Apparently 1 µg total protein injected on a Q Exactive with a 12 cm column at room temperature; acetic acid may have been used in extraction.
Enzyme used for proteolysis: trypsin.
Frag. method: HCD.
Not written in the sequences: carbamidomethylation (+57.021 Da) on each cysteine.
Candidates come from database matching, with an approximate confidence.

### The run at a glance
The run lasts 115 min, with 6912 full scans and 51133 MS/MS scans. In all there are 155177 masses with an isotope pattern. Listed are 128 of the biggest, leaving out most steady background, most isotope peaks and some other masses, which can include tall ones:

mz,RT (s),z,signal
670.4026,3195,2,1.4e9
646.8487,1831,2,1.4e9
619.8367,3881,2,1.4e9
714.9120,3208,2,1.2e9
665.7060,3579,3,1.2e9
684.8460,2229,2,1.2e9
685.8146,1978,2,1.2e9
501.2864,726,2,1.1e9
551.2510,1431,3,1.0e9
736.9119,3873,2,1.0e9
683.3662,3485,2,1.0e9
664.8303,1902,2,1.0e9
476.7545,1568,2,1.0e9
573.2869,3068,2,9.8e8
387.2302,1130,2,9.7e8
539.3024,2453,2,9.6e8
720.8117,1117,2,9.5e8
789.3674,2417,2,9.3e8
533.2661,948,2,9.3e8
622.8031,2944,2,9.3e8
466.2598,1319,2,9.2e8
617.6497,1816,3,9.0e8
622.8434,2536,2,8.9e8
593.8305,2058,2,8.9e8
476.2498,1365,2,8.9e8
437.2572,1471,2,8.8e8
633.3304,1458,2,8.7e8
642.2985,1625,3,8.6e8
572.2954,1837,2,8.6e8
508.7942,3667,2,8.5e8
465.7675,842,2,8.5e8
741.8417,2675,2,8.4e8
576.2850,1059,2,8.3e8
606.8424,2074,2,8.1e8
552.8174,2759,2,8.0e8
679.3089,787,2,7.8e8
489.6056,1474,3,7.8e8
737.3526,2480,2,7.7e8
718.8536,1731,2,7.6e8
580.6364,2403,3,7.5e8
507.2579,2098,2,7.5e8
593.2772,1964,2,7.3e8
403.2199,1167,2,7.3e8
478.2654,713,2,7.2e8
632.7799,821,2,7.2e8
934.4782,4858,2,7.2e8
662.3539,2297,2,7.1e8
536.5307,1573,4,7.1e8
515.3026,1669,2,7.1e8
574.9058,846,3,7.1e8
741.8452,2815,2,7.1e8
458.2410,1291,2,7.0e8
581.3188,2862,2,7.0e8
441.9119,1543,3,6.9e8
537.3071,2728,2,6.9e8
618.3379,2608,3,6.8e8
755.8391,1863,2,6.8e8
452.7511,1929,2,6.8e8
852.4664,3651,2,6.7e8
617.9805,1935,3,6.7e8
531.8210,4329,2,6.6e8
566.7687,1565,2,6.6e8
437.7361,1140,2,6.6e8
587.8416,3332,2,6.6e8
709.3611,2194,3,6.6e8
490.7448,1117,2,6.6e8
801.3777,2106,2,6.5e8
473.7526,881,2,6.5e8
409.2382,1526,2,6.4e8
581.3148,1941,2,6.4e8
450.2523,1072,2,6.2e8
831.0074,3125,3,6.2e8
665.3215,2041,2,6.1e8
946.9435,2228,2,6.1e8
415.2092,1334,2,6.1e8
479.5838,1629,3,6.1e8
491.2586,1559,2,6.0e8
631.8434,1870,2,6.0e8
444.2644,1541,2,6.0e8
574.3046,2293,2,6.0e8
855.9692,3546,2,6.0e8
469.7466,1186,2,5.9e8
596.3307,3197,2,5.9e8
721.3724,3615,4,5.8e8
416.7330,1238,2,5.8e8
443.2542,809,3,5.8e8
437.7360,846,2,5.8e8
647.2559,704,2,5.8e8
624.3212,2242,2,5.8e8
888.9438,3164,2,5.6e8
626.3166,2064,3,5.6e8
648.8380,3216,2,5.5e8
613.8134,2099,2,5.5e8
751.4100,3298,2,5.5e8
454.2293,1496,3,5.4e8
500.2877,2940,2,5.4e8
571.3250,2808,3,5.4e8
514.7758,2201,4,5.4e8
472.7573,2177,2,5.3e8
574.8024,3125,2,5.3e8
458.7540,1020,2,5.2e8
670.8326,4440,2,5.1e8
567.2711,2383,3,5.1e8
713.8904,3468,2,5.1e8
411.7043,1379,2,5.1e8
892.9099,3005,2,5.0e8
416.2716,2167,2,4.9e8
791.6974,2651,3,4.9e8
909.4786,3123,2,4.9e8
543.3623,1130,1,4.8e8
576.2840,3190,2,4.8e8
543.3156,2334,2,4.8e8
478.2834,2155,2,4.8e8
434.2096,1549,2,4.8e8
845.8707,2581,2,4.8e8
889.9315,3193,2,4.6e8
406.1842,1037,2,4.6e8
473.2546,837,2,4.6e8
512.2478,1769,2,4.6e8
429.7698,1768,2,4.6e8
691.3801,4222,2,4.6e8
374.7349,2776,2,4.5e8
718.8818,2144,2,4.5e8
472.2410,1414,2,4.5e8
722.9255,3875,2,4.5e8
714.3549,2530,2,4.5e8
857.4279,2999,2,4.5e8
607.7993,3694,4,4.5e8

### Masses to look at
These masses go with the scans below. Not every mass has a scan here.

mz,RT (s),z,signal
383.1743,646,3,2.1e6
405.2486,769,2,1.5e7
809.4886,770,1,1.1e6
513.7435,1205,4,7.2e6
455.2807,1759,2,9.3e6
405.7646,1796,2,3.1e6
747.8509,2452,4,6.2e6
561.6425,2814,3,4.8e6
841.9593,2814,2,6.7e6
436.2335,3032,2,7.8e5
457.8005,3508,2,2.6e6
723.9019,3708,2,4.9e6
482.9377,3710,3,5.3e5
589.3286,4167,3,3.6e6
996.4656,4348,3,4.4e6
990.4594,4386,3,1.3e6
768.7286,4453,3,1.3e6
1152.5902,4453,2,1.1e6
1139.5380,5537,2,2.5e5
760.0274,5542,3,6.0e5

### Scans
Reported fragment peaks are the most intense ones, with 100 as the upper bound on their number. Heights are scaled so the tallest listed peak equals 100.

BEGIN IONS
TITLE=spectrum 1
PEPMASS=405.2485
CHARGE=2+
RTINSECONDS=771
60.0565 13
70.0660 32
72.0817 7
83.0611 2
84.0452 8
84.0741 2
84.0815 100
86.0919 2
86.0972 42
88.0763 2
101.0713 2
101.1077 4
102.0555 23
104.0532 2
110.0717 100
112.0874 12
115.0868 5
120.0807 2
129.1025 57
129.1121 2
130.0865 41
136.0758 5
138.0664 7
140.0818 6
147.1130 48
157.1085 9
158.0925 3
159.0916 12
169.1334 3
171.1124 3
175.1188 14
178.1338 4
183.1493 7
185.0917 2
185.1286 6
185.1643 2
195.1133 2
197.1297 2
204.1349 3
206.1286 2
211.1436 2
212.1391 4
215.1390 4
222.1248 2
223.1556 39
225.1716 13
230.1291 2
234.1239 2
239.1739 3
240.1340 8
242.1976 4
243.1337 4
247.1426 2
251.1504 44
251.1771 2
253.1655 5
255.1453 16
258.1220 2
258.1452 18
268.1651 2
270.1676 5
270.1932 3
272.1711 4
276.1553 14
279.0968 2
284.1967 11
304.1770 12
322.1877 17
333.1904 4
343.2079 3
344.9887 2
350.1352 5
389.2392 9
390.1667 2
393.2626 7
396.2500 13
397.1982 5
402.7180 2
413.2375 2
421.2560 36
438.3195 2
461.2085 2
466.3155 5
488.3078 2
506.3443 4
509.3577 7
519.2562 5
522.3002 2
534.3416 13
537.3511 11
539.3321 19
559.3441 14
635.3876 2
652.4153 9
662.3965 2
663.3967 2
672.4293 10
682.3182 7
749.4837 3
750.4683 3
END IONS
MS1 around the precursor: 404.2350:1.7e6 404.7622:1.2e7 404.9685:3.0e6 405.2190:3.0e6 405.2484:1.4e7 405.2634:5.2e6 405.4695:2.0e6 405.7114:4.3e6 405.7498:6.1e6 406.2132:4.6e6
Identified fragments:
147.1130: y1 +K
276.1553: y2 +E
389.2392: y3 +I
488.3078: y4 +V
559.3441: y5 +A
672.4293: y6 +L
251.1504: b2 +HL
322.1877: b3 +A
421.2560: b4 +V
534.3416: b5 +I
129.1025: y1-H2O
130.0865: y1-NH3
258.1452: y2-H2O
304.1770: b3-H2O
223.1556: a2
393.2626: a4
506.3443: a5
171.1124: internal AV
185.1286: internal LA
215.1390: internal IE-CO
243.1337: internal IE
284.1967: internal LAV
413.2375: internal AVIE
72.0817: imm(V)
84.0452: imm(E-H2O)
84.0815: imm(K-NH3)
86.0972: imm(L/I)
101.1077: imm(K)
102.0555: imm(E)
110.0717: imm(H)
Rank 1: HLAVIEK
P(correct): 0.99
Probably mixed in: RLPVAPR [z=2] - y1 175.1188, b2 270.1932, y2 272.1711, y3 343.2079, b4 466.3155, b5 537.3511, y5 539.3321, y6 652.4153

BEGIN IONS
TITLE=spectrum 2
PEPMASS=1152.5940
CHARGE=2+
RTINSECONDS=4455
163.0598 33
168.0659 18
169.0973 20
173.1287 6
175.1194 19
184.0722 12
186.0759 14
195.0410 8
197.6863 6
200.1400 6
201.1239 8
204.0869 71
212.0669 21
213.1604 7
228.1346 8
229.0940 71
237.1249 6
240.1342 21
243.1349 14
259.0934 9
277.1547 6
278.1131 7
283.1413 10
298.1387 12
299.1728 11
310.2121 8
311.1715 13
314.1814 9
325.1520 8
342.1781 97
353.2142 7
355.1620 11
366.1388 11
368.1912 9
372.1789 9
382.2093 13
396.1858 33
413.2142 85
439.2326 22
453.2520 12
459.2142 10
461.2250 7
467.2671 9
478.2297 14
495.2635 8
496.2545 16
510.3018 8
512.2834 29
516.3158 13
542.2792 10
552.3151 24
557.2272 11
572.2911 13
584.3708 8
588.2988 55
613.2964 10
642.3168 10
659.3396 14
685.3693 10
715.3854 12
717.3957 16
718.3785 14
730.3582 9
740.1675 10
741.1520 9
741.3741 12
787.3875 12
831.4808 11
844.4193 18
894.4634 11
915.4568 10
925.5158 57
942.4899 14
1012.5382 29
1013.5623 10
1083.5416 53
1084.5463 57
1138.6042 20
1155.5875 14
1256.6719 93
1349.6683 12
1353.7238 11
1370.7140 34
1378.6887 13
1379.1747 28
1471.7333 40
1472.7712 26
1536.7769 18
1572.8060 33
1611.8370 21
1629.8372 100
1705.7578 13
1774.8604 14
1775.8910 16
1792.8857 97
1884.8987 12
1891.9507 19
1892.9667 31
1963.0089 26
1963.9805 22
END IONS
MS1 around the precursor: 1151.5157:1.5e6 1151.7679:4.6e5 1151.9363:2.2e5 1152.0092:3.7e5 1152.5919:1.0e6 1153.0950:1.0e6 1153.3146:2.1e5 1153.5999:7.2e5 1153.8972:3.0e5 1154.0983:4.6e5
Identified fragments:
175.1194: y1 +R
439.2326: y3 +YT
552.3151: y4 +L
715.3854: y5 +Y
925.5158: y7 +PL
1012.5382: y8 +S
1256.6719: y10 +PF
1370.7140: y11 +N
1572.8060: y13 +TT
1629.8372: y14 +G
1792.8857: y15 +Y
1891.9507: y16 +V
1963.0089: y17 +A
229.0940: b2 +NN
342.1781: b3 +L
413.2142: b4 +A
512.2834: b5 +V
1611.8370: y14-H2O
1774.8604: y15-H2O
1775.8910: y15-NH3
212.0669: b2-NH3
325.1520: b3-NH3
396.1858: b4-NH3
495.2635: b5-NH3
314.1814: a3
200.1400: internal NL-CO
228.1346: internal NL
277.1547: internal LY
299.1728: internal NLA
1892.9667: y16 13C
Rank 1: NNLAVYGTTNPFSPLYLYTR
P(correct): 0.99

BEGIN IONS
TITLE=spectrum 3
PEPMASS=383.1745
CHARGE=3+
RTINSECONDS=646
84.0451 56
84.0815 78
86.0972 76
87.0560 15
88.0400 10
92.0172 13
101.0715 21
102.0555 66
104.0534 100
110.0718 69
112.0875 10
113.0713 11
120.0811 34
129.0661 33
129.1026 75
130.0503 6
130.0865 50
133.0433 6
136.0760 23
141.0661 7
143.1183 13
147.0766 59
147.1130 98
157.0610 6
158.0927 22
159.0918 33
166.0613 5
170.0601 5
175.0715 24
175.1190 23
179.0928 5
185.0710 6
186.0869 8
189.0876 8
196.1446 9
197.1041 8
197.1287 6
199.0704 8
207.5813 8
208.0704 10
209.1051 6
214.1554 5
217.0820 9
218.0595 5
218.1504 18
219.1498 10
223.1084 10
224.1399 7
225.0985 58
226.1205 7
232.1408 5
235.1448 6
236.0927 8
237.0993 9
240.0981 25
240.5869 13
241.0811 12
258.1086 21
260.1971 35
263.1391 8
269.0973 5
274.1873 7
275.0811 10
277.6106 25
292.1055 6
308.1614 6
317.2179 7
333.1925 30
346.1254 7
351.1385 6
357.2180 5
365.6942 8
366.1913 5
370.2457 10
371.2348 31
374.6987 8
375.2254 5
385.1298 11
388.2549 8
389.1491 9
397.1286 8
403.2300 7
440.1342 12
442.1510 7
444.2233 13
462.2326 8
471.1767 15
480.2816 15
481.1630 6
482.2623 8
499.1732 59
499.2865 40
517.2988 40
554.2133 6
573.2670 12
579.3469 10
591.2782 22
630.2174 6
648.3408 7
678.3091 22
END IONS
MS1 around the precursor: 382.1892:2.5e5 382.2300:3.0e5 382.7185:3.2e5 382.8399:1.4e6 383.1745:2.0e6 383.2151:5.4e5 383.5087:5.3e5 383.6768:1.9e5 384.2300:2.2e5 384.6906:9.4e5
Identified fragments:
147.1130: y1 +K
260.1971: y2 +L
388.2549: y3 +Q
517.2988: y4 +E
648.3408: y5 +M
225.0985: b2 +SH
385.1298: b3 +C
442.1510: b4 +G
499.1732: b5 +G
630.2174: b6 +M
129.1026: y1-H2O
130.0865: y1-NH3
370.2457: y3-H2O
499.2865: y4-H2O
481.1630: b5-H2O
197.1041: a2
471.1767: a5
275.0811: internal CGG
389.1491: internal MEQ
84.0451: imm(E-H2O)
84.0815: imm(K-NH3)
86.0972: imm(L/I)
101.0715: imm(Q)
102.0555: imm(E)
104.0534: imm(M)
110.0718: imm(H)
133.0433: imm(C(cam))
Rank 1: SHCGGMEQLK via the M+1 peak
P(correct): 0.99

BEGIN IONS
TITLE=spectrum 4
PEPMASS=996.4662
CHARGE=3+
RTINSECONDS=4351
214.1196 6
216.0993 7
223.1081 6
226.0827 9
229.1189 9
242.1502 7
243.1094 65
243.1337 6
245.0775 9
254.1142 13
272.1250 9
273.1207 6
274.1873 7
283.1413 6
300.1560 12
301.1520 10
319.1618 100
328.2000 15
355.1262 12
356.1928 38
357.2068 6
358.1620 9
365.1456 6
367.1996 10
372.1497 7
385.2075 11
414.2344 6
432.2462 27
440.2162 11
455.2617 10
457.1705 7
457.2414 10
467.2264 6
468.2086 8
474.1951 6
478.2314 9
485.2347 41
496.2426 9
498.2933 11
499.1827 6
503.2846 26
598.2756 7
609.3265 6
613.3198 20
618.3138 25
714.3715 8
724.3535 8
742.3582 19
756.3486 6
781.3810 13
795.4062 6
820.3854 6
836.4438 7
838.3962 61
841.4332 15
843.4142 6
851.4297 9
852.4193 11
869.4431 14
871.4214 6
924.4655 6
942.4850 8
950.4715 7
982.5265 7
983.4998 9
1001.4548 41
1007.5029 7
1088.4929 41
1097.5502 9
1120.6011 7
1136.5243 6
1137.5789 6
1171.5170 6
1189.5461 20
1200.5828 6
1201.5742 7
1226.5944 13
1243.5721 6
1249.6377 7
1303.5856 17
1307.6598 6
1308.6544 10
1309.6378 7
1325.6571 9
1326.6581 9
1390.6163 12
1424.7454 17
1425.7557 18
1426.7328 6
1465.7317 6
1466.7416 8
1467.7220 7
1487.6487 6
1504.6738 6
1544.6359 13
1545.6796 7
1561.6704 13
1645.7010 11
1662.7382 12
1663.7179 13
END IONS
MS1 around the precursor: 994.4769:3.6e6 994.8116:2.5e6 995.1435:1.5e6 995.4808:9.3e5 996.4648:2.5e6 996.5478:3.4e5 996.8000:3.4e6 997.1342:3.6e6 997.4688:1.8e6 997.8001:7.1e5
Identified fragments:
319.1618: y3 +N[Deamidated]GK
432.2462: y4 +L
503.2846: y5 +A
618.3138: y6 +D
781.3810: y7 +Y
838.3962: y8 +G
1001.4548: y9 +Y
1088.4929: y10 +S
1189.5461: y11 +T
1303.5856: y12 +N
1390.6163: y13 +S
1504.6738: y14 +N
1561.6704: y15 +G
1662.7382: y16 +T
243.1094: b3 +NAG
356.1928: b4 +L
485.2347: b5 +E
756.3486: b8 +PSS
869.4431: b9 +I
982.5265: b10 +I
1097.5502: b11 +D
1226.5944: b12 +E
1325.6571: b13 +V
1426.7328: b14 +T
301.1520: y3-H2O
414.2344: y4-H2O
820.3854: y8-H2O
1171.5170: y11-H2O
1487.6487: y14-NH3
1544.6359: y15-NH3
1645.7010: y16-NH3
1243.5721: y24-NH3++
226.0827: b3-NH3
467.2264: b5-H2O
468.2086: b5-NH3
851.4297: b9-H2O
852.4193: b9-NH3
1307.6598: b13-H2O
1308.6544: b13-NH3
1465.7317: b15-H2O
328.2000: a4
457.2414: a5
216.0993: internal NT
229.1189: internal ID
242.1502: internal AGL
243.1337: internal LE
245.0775: internal DE
254.1142: internal PSS-H2O
272.1250: internal PSS
273.1207: internal TGN
300.1560: internal GLE
358.1620: internal IDE
385.2075: internal PSSI
498.2933: internal PSSII
499.1827: internal YGYD
613.3198: internal PSSIID
1326.6581: b13 13C
1466.7416: b15-H2O 13C
Rank 1: NAGLEPSSIIDEVTGNSNTSYGYDALN[Deamidated]GK
P(correct): 0.95

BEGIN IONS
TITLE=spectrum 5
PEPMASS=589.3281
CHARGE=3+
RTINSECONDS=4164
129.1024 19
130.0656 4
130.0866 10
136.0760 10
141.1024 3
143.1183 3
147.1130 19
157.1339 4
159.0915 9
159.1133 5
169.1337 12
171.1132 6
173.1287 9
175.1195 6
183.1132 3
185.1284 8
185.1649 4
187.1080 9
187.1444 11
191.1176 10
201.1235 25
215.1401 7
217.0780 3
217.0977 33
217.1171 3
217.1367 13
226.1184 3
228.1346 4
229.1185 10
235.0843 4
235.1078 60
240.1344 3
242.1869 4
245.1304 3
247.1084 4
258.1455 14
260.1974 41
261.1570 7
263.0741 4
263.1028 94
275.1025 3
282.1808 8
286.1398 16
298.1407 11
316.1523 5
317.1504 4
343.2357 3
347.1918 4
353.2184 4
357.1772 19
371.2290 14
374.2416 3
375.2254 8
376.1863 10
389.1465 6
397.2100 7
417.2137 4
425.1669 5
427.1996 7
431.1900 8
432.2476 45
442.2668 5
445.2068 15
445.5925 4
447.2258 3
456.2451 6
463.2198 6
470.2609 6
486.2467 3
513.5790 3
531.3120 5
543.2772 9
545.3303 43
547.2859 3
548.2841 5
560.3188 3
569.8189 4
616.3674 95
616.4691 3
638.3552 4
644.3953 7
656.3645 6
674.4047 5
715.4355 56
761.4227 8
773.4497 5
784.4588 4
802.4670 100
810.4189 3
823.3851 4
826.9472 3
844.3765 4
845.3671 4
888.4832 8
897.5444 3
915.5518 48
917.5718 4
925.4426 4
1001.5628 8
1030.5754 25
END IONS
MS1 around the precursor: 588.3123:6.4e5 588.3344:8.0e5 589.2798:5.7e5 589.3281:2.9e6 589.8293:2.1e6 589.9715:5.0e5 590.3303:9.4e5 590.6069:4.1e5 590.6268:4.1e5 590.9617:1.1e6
Identified fragments:
175.1195: y1 +R
547.2859: y5
773.4497: y7 +LL
888.4832: y8 +D
1001.5628: y9 +L
569.8189: y10++ +H
761.4227: y14++
826.9472: y15++ +M
245.1304: b2 +IM
217.1367: a2
Rank 1: IMGVLNHLDLLDGISR
P(correct): 0.75

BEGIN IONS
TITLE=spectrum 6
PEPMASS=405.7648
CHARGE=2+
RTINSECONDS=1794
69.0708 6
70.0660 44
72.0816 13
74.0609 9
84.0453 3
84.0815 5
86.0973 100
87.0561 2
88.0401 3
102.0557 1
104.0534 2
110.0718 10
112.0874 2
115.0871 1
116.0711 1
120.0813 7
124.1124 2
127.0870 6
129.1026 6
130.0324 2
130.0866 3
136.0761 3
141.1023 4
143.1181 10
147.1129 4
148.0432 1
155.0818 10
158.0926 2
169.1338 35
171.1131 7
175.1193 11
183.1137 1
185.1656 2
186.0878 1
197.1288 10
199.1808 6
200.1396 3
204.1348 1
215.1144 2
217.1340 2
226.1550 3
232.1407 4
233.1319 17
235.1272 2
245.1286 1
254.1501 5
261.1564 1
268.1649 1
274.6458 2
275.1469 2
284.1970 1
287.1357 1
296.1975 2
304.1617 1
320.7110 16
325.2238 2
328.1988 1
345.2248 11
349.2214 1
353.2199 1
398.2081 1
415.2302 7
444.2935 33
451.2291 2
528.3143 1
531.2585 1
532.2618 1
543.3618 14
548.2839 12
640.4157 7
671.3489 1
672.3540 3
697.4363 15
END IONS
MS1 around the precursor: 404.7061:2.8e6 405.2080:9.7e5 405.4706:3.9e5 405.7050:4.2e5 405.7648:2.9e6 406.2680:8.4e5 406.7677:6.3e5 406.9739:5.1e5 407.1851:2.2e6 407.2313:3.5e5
Identified fragments:
175.1193: y1 +R
232.1407: y2 +G
345.2248: y3 +I
444.2935: y4 +V
543.3618: y5 +V
640.4157: y6 +P
320.7110: y6++
697.4363: y7 +G
349.2214: y7++
171.1131: b2 +IG
268.1649: b3 +P
158.0926: y1-NH3
215.1144: y2-NH3
328.1988: y3-NH3
143.1181: a2
127.0870: internal GP-CO
155.0818: internal GP
169.1338: internal PV-CO
197.1288: internal PV
254.1501: internal GPV
296.1975: internal PVV
353.2199: internal GPVV
70.0660: imm(P)
72.0816: imm(V)
86.0973: imm(L/I)
112.0874: imm(R-NH3)
Rank 1: IGPVVIGR
P(correct): 0.99

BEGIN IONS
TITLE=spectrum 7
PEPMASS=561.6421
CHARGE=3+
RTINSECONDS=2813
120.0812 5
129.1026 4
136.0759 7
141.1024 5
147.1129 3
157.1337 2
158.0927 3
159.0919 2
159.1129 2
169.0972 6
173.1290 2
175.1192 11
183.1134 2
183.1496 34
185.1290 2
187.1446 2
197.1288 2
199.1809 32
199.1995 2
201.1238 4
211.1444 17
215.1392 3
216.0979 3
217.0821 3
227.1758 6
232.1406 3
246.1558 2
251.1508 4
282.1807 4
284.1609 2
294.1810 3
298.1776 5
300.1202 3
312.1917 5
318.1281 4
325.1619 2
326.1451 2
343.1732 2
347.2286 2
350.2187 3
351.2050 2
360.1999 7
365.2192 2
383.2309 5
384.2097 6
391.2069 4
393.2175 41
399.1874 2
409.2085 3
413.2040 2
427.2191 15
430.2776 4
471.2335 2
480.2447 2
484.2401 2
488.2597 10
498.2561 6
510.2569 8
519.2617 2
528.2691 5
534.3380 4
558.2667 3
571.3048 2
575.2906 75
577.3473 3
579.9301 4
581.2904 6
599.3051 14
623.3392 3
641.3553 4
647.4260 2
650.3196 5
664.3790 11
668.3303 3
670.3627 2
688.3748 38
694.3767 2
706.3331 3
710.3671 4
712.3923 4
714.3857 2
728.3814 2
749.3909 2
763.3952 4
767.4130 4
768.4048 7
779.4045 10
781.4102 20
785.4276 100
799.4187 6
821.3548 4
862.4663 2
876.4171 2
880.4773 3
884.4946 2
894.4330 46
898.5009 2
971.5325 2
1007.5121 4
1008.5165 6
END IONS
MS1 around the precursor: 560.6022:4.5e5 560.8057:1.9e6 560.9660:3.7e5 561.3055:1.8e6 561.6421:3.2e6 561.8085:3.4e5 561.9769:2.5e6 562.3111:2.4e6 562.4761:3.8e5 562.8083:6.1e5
Identified fragments:
175.1192: y1 +R
232.1406: y2 +G
360.1999: y3 +Q
488.2597: y4 +Q
575.2906: y5 +S
688.3748: y6 +L
785.4276: y7 +P
393.2175: y7++
884.4946: y8 +V
971.5325: y9 +S
169.0972: b2 +AP
282.1807: b3 +I
383.2309: b4 +T
498.2561: b5 +D
599.3051: b6 +T
712.3923: b7 +L
799.4187: b8 +S
158.0927: y1-NH3
343.1732: y3-NH3
471.2335: y4-NH3
558.2667: y5-NH3
670.3627: y6-H2O
767.4130: y7-H2O
768.4048: y7-NH3
384.2097: y7-H2O++
365.2192: b4-H2O
480.2447: b5-H2O
581.2904: b6-H2O
694.3767: b7-H2O
781.4102: b8-H2O
880.4773: b9-H2O
141.1024: a2
173.1290: internal LS-CO
183.1134: internal LS-H2O
183.1496: internal PI-CO
187.1446: internal IT-CO
197.1288: internal VP
201.1238: internal LS
211.1444: internal PI
215.1392: internal IT
216.0979: internal SQ
217.0821: internal TD
284.1609: internal SVP
294.1810: internal PIT-H2O
298.1776: internal PLS
300.1202: internal TDT-H2O
312.1917: internal PIT
318.1281: internal TDT
427.2191: internal PITD
528.2691: internal PITDT
641.3553: internal PITDTL
Rank 1: APITDTLSVPLSQQGR
P(correct): 0.99
Probably mixed in: LIDDSFALAR [z=2] - b2 227.1758, y2 246.1558, y4 430.2776, y5 577.3473, y6 664.3790, y7 779.4045, y8 894.4330, y9 1007.5121

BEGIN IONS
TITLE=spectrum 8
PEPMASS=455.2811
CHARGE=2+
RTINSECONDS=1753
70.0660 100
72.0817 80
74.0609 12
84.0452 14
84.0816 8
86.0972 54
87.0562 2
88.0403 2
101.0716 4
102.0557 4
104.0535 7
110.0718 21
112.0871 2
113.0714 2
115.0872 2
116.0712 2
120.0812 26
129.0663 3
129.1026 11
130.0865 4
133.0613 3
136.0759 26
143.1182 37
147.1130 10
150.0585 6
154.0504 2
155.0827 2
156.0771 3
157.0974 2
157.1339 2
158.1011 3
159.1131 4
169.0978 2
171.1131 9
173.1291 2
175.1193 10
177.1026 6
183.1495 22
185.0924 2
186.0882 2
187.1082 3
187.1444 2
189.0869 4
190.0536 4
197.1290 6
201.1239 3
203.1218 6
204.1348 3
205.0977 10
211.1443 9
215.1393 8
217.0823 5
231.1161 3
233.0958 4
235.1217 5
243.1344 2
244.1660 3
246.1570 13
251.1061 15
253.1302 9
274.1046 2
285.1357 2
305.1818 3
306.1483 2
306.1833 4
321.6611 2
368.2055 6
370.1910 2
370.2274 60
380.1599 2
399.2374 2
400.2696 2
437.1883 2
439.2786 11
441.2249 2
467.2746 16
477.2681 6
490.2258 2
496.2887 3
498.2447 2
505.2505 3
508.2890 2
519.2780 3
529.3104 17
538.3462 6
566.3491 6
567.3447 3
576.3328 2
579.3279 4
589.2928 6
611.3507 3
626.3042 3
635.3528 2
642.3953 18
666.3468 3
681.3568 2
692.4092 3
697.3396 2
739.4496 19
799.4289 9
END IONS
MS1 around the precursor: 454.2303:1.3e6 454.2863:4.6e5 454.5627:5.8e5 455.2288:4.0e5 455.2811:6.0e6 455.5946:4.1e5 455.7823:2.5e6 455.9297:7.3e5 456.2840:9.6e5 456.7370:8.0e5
Identified fragments:
147.1130: y1 +K
244.1660: y2 +P
400.2696: y3 +R
529.3104: y4 +E
642.3953: y5 +L
739.4496: y6 +P
370.2274: y6++
171.1131: b2 +GL
129.1026: y1-H2O
130.0865: y1-NH3
143.1182: a2
399.2374: internal LER
496.2887: internal PLER
70.0660: imm(P)
84.0452: imm(E-H2O)
84.0816: imm(K-NH3)
86.0972: imm(L/I)
102.0557: imm(E)
112.0871: imm(R-NH3)
Rank 1: GLPLERPK
P(correct): 0.99

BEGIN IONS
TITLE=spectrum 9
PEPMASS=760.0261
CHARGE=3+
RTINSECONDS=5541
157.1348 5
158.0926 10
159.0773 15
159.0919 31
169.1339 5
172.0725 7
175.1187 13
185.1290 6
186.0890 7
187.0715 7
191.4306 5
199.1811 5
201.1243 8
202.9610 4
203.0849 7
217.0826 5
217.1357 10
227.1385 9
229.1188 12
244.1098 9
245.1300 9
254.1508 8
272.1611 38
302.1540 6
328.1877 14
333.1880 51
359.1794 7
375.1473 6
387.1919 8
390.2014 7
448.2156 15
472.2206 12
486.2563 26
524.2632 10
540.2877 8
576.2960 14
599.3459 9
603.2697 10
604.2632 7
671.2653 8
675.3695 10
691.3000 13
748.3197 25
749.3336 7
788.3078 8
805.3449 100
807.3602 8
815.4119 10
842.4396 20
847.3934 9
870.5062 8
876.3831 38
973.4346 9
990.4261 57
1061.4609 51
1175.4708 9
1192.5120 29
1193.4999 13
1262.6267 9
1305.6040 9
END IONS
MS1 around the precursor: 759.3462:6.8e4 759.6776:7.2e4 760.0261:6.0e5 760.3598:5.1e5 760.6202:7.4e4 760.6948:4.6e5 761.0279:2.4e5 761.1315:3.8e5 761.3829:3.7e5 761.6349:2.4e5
Identified fragments:
175.1187: y1 +R
333.1880: y3 +GT
448.2156: y4 +D
691.3000: y6 +NE
748.3197: y7 +G
805.3449: y8 +G
876.3831: y9 +A
990.4261: y10 +N
1061.4609: y11 +A
1192.5120: y12 +M
159.0773: b2 +SA
272.1611: b3 +I
486.2563: b5 +VD
599.3459: b6 +I
842.4396: b8 +WG
158.0926: y1-NH3
788.3078: y8-NH3
1175.4708: y12-NH3
254.1508: b3-H2O
157.1348: internal AI-CO
172.0725: internal GN
185.1290: internal AI
186.0890: internal AN
201.1243: internal DI-CO
203.0849: internal MA
217.1357: internal ML-CO
229.1188: internal DI
244.1098: internal WG
245.1300: internal ML
302.1540: internal GML
328.1877: internal IVD
375.1473: internal WGM
472.2206: internal DIWG
159.0919: imm(W)
Rank 1: SAIVDIWGMLMANAGGNEDGTR
P(correct): 0.99

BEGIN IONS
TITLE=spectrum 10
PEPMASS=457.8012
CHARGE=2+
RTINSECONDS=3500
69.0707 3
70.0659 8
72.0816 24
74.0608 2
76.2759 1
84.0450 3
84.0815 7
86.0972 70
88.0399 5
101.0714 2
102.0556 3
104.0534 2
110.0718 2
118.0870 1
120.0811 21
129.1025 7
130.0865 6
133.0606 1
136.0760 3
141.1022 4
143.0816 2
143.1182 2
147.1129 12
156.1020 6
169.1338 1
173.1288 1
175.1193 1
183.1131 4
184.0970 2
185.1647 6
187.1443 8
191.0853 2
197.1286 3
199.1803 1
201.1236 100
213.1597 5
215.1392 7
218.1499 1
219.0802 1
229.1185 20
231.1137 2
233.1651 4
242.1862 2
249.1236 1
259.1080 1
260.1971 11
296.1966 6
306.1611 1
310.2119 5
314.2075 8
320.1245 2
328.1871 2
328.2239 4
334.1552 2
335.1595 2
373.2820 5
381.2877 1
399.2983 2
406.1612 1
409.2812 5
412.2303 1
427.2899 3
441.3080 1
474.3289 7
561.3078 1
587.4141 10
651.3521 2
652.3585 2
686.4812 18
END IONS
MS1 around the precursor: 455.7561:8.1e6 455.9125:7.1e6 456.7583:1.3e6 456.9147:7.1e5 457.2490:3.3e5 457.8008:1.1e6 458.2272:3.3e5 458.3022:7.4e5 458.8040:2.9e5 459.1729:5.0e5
Identified fragments:
147.1129: y1 +K
260.1971: y2 +L
373.2820: y3 +I
474.3289: y4 +T
587.4141: y5 +L
686.4812: y6 +V
229.1185: b2 +DI
328.1871: b3 +V
129.1025: y1-H2O
130.0865: y1-NH3
242.1862: y2-H2O
88.0399: a1
201.1236: a2
185.1647: internal IV-CO
187.1443: internal LT-CO
197.1286: internal LT-H2O
213.1597: internal IV
215.1392: internal LT
296.1966: internal VLT-H2O
310.2119: internal LTI-H2O
314.2075: internal VLT
328.2239: internal LTI
427.2899: internal IVLT
441.3080: internal LTIL
72.0816: imm(V)
74.0608: imm(T)
84.0815: imm(K-NH3)
86.0972: imm(L/I)
Rank 1: DIVLTILK
P(correct): 0.99

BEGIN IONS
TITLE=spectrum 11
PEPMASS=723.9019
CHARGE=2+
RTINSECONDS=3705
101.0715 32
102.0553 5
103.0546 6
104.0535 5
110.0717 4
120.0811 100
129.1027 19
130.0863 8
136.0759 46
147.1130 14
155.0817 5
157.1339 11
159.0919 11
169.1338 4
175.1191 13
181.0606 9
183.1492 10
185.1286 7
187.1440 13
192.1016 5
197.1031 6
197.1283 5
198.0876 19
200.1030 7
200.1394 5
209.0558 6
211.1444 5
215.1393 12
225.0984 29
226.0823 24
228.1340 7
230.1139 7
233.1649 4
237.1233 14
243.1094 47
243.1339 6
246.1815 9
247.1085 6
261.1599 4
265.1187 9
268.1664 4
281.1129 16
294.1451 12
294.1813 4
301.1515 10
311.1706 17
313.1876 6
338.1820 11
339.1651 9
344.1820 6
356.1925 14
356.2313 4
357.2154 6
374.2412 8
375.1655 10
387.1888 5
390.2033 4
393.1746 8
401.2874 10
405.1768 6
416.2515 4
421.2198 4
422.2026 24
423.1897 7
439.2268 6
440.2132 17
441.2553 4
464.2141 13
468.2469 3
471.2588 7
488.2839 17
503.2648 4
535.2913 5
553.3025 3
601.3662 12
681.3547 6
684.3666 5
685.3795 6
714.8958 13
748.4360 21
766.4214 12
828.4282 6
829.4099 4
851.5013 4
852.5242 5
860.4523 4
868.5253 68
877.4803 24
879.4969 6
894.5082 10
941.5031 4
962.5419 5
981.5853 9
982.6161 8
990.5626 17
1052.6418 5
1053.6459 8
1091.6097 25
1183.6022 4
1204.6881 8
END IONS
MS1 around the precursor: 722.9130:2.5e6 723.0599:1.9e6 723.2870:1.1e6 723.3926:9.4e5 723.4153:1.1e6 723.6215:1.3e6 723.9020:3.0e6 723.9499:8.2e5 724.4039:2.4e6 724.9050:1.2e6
Identified fragments:
147.1130: y1 +K
246.1815: y2 +V
374.2412: y3 +Q
488.2839: y4 +N
601.3662: y5 +L
748.4360: y6 +F
877.4803: y7 +E
990.5626: y8 +L
1091.6097: y9 +T
1204.6881: y10 +I
243.1094: b2 +QN
356.1925: b3 +I
129.1027: y1-H2O
130.0863: y1-NH3
356.2313: y3-H2O
357.2154: y3-NH3
471.2588: y4-NH3
860.4523: y7-NH3
225.0984: b2-H2O
226.0823: b2-NH3
338.1820: b3-H2O
339.1651: b3-NH3
439.2268: b4-H2O
440.2132: b4-NH3
553.3025: b5-NH3
681.3547: b6-H2O
828.4282: b7-H2O
829.4099: b7-NH3
941.5031: b8-H2O
1183.6022: b10-H2O
101.0715: a1
714.8958: prec-H2O++
187.1440: internal IT-CO
197.1283: internal IT-H2O
200.1394: internal NI-CO
215.1393: internal IT
228.1340: internal NI
233.1649: internal FL-CO
243.1339: internal LE
261.1599: internal FL
344.1820: internal TLE
390.2033: internal LEF
503.2648: internal FLNQ
102.0553: imm(E)
120.0811: imm(F)
Rank 1: QNITLEFLNQVK
P(correct): 0.99

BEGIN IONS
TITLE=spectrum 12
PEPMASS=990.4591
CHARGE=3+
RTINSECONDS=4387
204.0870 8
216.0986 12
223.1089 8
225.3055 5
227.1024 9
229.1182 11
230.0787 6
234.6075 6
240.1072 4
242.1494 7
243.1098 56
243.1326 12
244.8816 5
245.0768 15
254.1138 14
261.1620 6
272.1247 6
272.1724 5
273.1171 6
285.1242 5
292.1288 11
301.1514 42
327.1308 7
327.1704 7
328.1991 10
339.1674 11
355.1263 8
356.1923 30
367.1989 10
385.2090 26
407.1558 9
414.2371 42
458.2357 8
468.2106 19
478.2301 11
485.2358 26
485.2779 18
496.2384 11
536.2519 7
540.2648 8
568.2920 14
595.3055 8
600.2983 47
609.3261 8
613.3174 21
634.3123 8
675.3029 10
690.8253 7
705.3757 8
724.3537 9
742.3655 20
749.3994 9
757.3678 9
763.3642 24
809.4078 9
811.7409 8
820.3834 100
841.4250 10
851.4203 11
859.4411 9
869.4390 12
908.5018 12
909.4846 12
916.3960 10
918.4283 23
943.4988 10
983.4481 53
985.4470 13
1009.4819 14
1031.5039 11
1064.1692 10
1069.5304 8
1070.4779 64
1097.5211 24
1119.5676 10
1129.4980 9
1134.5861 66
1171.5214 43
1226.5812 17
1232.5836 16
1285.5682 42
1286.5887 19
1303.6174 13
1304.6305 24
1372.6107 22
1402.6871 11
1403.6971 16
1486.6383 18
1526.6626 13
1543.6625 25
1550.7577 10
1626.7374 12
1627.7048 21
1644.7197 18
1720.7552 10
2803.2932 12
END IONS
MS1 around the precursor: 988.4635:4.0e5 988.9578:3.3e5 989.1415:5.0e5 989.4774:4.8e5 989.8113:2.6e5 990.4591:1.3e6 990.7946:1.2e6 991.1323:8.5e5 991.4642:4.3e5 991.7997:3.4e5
Compared with scan 4, this peptide measures about 18.02 Da lighter. The peaks in common include scan 4's b3, b4, b5, b9 and b12. Shifted by that mass: that scan's y6 to 600.2983, y7 to 763.3642, y8 to 820.3834, y9 to 983.4481, y10 to 1070.4779.
Identified fragments:
301.1514: y3 +N[Ammonia-loss]GK
414.2371: y4 +L
485.2779: y5 +A
600.2983: y6 +D
763.3642: y7 +Y
820.3834: y8 +G
983.4481: y9 +Y
1070.4779: y10 +S
1171.5214: y11 +T
1285.5682: y12 +N
1372.6107: y13 +S
1486.6383: y14 +N
1543.6625: y15 +G
1644.7197: y16 +T
243.1098: b3 +NAG
356.1923: b4 +L
485.2358: b5 +E
869.4390: b9
1226.5812: b12 +IDE
1526.6626: y15-NH3
1627.7048: y16-NH3
339.1674: b4-NH3
468.2106: b5-NH3
851.4203: b9-H2O
328.1991: a4
216.0986: internal NT
227.1024: internal EP
229.1182: internal ID
242.1494: internal AGL
243.1326: internal LE
245.0768: internal DE
254.1138: internal PSS-H2O
272.1247: internal PSS
273.1171: internal TGN
385.2090: internal PSSI
407.1558: internal GYDA
613.3174: internal PSSIID
Rank 1: NAGLEPSSIIDEVTGNSNTSYGYDALN[Ammonia-loss]GK
P(correct): 0.75

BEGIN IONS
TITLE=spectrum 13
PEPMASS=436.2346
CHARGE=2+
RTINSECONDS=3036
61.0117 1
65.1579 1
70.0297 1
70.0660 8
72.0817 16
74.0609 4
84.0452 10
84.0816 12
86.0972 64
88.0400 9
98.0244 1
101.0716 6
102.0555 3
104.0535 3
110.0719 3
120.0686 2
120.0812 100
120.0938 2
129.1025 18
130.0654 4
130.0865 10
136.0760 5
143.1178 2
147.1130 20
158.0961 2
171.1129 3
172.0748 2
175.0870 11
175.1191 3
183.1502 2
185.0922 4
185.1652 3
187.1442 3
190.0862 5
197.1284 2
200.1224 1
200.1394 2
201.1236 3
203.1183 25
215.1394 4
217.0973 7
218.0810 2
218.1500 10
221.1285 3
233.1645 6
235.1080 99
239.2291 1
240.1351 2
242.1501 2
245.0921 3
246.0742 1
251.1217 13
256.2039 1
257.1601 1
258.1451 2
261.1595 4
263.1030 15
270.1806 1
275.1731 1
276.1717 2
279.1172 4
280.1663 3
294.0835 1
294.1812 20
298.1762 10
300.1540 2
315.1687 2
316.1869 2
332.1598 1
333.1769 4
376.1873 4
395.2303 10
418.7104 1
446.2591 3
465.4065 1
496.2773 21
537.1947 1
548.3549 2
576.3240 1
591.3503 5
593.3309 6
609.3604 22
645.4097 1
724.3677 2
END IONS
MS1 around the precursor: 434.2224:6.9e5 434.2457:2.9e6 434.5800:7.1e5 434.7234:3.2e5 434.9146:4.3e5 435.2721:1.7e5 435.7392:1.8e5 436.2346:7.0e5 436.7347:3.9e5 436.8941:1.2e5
Identified fragments:
147.1130: y1 +K
294.1812: y2 +F
395.2303: y3 +T
496.2773: y4 +T
609.3604: y5 +L
263.1030: b2 +DF
376.1873: b3 +L
129.1025: y1-H2O
130.0865: y1-NH3
276.1717: y2-H2O
591.3503: y5-H2O
245.0921: b2-H2O
88.0400: a1
235.1080: a2
187.1442: internal LT-CO
197.1284: internal LT-H2O
215.1394: internal LT
233.1645: internal FL-CO
261.1595: internal FL
298.1762: internal LTT-H2O
316.1869: internal LTT
74.0609: imm(T)
84.0816: imm(K-NH3)
86.0972: imm(L/I)
120.0812: imm(F)
Rank 1: DFLTTFK
P(correct): 0.99

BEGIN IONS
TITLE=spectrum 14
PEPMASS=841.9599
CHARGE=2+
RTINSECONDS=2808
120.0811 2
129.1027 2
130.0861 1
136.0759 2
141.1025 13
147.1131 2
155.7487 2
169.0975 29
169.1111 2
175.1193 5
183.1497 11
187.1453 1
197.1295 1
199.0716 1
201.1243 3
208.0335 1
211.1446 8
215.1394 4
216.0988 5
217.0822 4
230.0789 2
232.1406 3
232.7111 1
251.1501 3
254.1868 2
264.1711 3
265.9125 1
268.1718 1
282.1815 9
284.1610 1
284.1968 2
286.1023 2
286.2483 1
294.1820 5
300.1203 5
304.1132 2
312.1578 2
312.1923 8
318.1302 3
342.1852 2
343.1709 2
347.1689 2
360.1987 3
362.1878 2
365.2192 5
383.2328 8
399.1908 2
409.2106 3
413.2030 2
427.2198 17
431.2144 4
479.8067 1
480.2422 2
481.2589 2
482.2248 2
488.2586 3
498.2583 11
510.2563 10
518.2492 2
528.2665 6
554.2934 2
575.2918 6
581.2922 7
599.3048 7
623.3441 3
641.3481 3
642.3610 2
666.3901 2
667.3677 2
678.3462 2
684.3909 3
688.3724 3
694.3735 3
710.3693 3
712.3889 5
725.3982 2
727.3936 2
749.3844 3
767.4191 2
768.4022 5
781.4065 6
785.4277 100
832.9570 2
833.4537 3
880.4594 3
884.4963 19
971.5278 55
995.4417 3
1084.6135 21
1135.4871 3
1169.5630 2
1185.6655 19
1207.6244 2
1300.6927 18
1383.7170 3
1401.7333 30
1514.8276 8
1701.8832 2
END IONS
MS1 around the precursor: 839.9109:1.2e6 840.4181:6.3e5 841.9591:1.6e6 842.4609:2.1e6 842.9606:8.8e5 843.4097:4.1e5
Same neutral mass as scan 7, at another charge and at about the same time. Recurring here: that scan's y2, y3, y4, y5, y6, y7, y8 and y9.
Identified fragments:
175.1193: y1 +R
232.1406: y2 +G
360.1987: y3 +Q
488.2586: y4 +Q
575.2918: y5 +S
688.3724: y6 +L
785.4277: y7 +P
884.4963: y8 +V
971.5278: y9 +S
1084.6135: y10 +L
1185.6655: y11 +T
1300.6927: y12 +D
1401.7333: y13 +T
1514.8276: y14 +I
169.0975: b2 +AP
282.1815: b3 +I
383.2328: b4 +T
498.2583: b5 +D
599.3048: b6 +T
712.3889: b7 +L
343.1709: y3-NH3
767.4191: y7-H2O
768.4022: y7-NH3
1383.7170: y13-H2O
264.1711: b3-H2O
365.2192: b4-H2O
480.2422: b5-H2O
581.2922: b6-H2O
694.3735: b7-H2O
781.4065: b8-H2O
141.1025: a2
254.1868: a3
684.3909: a7
832.9570: prec-H2O++
833.4537: prec-NH3++
183.1497: internal PI-CO
187.1453: internal IT-CO
197.1295: internal VP
199.0716: internal TD-H2O
201.1243: internal LS
211.1446: internal PI
215.1394: internal IT
216.0988: internal SQ
217.0822: internal TD
284.1610: internal SVP
294.1820: internal PIT-H2O
300.1203: internal TDT-H2O
312.1923: internal PIT
318.1302: internal TDT
427.2198: internal PITD
431.2144: internal ITDT
528.2665: internal PITDT
554.2934: internal PLSQQ
641.3481: internal PITDTL
Rank 1: APITDTLSVPLSQQGR
P(correct): 0.99

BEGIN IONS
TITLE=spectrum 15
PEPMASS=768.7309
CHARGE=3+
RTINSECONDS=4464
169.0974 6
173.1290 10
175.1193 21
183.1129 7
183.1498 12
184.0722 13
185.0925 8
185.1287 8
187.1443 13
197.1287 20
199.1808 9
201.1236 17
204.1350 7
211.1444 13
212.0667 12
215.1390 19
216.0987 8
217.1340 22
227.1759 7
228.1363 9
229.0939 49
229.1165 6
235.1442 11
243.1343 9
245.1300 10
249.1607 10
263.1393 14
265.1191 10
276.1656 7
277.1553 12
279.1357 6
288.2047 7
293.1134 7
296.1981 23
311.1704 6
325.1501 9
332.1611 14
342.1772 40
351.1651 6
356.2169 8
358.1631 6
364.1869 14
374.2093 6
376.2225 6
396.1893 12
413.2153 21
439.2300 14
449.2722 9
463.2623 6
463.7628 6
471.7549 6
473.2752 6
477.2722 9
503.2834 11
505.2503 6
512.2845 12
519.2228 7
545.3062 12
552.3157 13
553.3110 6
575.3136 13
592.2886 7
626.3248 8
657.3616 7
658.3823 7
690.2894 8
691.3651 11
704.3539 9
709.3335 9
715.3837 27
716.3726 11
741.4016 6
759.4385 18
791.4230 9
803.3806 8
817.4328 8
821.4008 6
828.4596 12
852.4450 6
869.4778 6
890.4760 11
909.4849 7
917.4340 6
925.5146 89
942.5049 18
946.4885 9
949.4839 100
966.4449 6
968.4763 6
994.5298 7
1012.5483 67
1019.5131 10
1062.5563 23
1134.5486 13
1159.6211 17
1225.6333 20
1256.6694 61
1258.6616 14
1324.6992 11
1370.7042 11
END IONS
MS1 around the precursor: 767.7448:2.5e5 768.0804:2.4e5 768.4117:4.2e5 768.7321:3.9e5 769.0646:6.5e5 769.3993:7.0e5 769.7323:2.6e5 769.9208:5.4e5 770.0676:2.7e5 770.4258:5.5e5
The same neutral mass as scan 2, in a different charge state and at about the same time. The peaks in common include that scan's y1, y3, y4, y5, y7, y8, y10 and y11.
Identified fragments:
175.1193: y1 +R
276.1656: y2 +T
439.2300: y3 +Y
552.3157: y4 +L
715.3837: y5 +Y
828.4596: y6 +L
925.5146: y7 +P
463.2623: y7++
1012.5483: y8 +S
1159.6211: y9 +F
1256.6694: y10 +P
1370.7042: y11 +N
946.4885: y16++
229.0939: b2 +NN
342.1772: b3 +L
413.2153: b4 +A
512.2845: b5 +V
994.5298: y8-H2O
212.0667: b2-NH3
325.1501: b3-NH3
396.1893: b4-NH3
917.4340: b9-NH3
332.1611: internal PFS
374.2093: internal PLY
463.7628: y7++ 13C
Rank 1: NNLAVYGTTNPFSPLYLYTR
P(correct): 0.99

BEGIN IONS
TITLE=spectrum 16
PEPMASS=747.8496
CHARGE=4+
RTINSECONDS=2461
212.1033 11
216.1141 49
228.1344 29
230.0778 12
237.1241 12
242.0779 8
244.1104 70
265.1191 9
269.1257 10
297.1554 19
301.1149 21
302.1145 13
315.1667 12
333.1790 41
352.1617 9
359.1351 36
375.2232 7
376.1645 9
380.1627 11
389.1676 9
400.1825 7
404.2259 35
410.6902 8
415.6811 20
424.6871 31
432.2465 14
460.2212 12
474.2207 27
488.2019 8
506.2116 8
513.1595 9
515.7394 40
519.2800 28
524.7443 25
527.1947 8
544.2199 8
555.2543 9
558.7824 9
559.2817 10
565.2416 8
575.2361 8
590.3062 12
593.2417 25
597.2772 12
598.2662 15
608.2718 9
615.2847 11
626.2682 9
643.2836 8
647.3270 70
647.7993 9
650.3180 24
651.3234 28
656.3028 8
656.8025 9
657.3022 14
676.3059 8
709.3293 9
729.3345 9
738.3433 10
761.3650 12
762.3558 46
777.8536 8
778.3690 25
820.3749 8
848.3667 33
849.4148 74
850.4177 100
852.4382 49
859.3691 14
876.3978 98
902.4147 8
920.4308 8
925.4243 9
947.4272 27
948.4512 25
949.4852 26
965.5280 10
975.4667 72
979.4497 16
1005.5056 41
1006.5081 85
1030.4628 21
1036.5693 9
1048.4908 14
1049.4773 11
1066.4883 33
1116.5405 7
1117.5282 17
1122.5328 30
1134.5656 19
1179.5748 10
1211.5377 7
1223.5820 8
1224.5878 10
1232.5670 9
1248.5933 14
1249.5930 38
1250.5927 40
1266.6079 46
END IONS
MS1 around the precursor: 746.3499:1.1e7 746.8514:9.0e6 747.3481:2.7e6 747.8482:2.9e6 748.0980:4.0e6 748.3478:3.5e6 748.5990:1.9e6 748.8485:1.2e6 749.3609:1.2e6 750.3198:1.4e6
Identified fragments:
404.2259: y4
590.3062: y5 +W
647.3270: y6 +G
762.3558: y7 +D
876.3978: y8 +N
975.4667: y9 +V
1122.5328: y10 +F
1223.5820: y11 +T
506.2116: b5
593.2417: b6 +S
389.1676: b8++ +PS
848.3667: b9 +A
424.6871: b9++
947.4272: b10 +V
474.2207: b10++
1048.4908: b11 +T
524.7443: b11++
1211.5377: b12 +Y
656.8025: b13++ +T
777.8536: b16++ +GQG
859.3691: y8-NH3
709.3293: y13-NH3++
488.2019: b5-H2O
575.2361: b6-H2O
380.1627: b8-H2O++
415.6811: b9-H2O++
1030.4628: b11-H2O
515.7394: b11-H2O++
597.2772: b12-H2O++
647.7993: b13-H2O++
676.3059: b14-H2O++
820.3749: a9
269.1257: internal GPN
460.2212: internal PNTF
657.3022: b13++ 13C
1224.5878: y11 13C
Rank 1: GHSSHSPSAVTYTGQGPNTFVNDGWASAR
P(correct): 0.99
Probably mixed in: GWDQGVAQMSVGEK [z=2] - b2 244.1104, y3 333.1790, b3 359.1351, y4 432.2465, y5 519.2800, b5 544.2199, b6 643.2836, y6 650.3180, y8 849.4148, y10 1005.5056, y12 1248.5933

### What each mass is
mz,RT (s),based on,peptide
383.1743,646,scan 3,SHCGGMEQLK via the M+1 peak
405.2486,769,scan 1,HLAVIEK
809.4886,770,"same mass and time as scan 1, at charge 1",HLAVIEK
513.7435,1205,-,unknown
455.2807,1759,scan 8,GLPLERPK
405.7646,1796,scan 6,IGPVVIGR
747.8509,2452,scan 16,GHSSHSPSAVTYTGQGPNTFVNDGWASAR
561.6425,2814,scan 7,APITDTLSVPLSQQGR
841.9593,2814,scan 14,APITDTLSVPLSQQGR
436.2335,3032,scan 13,DFLTTFK
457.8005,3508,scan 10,DIVLTILK
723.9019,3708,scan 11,QNITLEFLNQVK
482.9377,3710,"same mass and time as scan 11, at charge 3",QNITLEFLNQVK
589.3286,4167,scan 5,IMGVLNHLDLLDGISR (uncertain)
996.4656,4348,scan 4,NAGLEPSSIIDEVTGNSNTSYGYDALN[Deamidated]GK
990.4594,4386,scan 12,NAGLEPSSIIDEVTGNSNTSYGYDALN[Ammonia-loss]GK (uncertain)
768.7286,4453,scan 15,NNLAVYGTTNPFSPLYLYTR
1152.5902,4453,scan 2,NNLAVYGTTNPFSPLYLYTR
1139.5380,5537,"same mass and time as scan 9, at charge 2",SAIVDIWGMLMANAGGNEDGTR
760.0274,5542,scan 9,SAIVDIWGMLMANAGGNEDGTR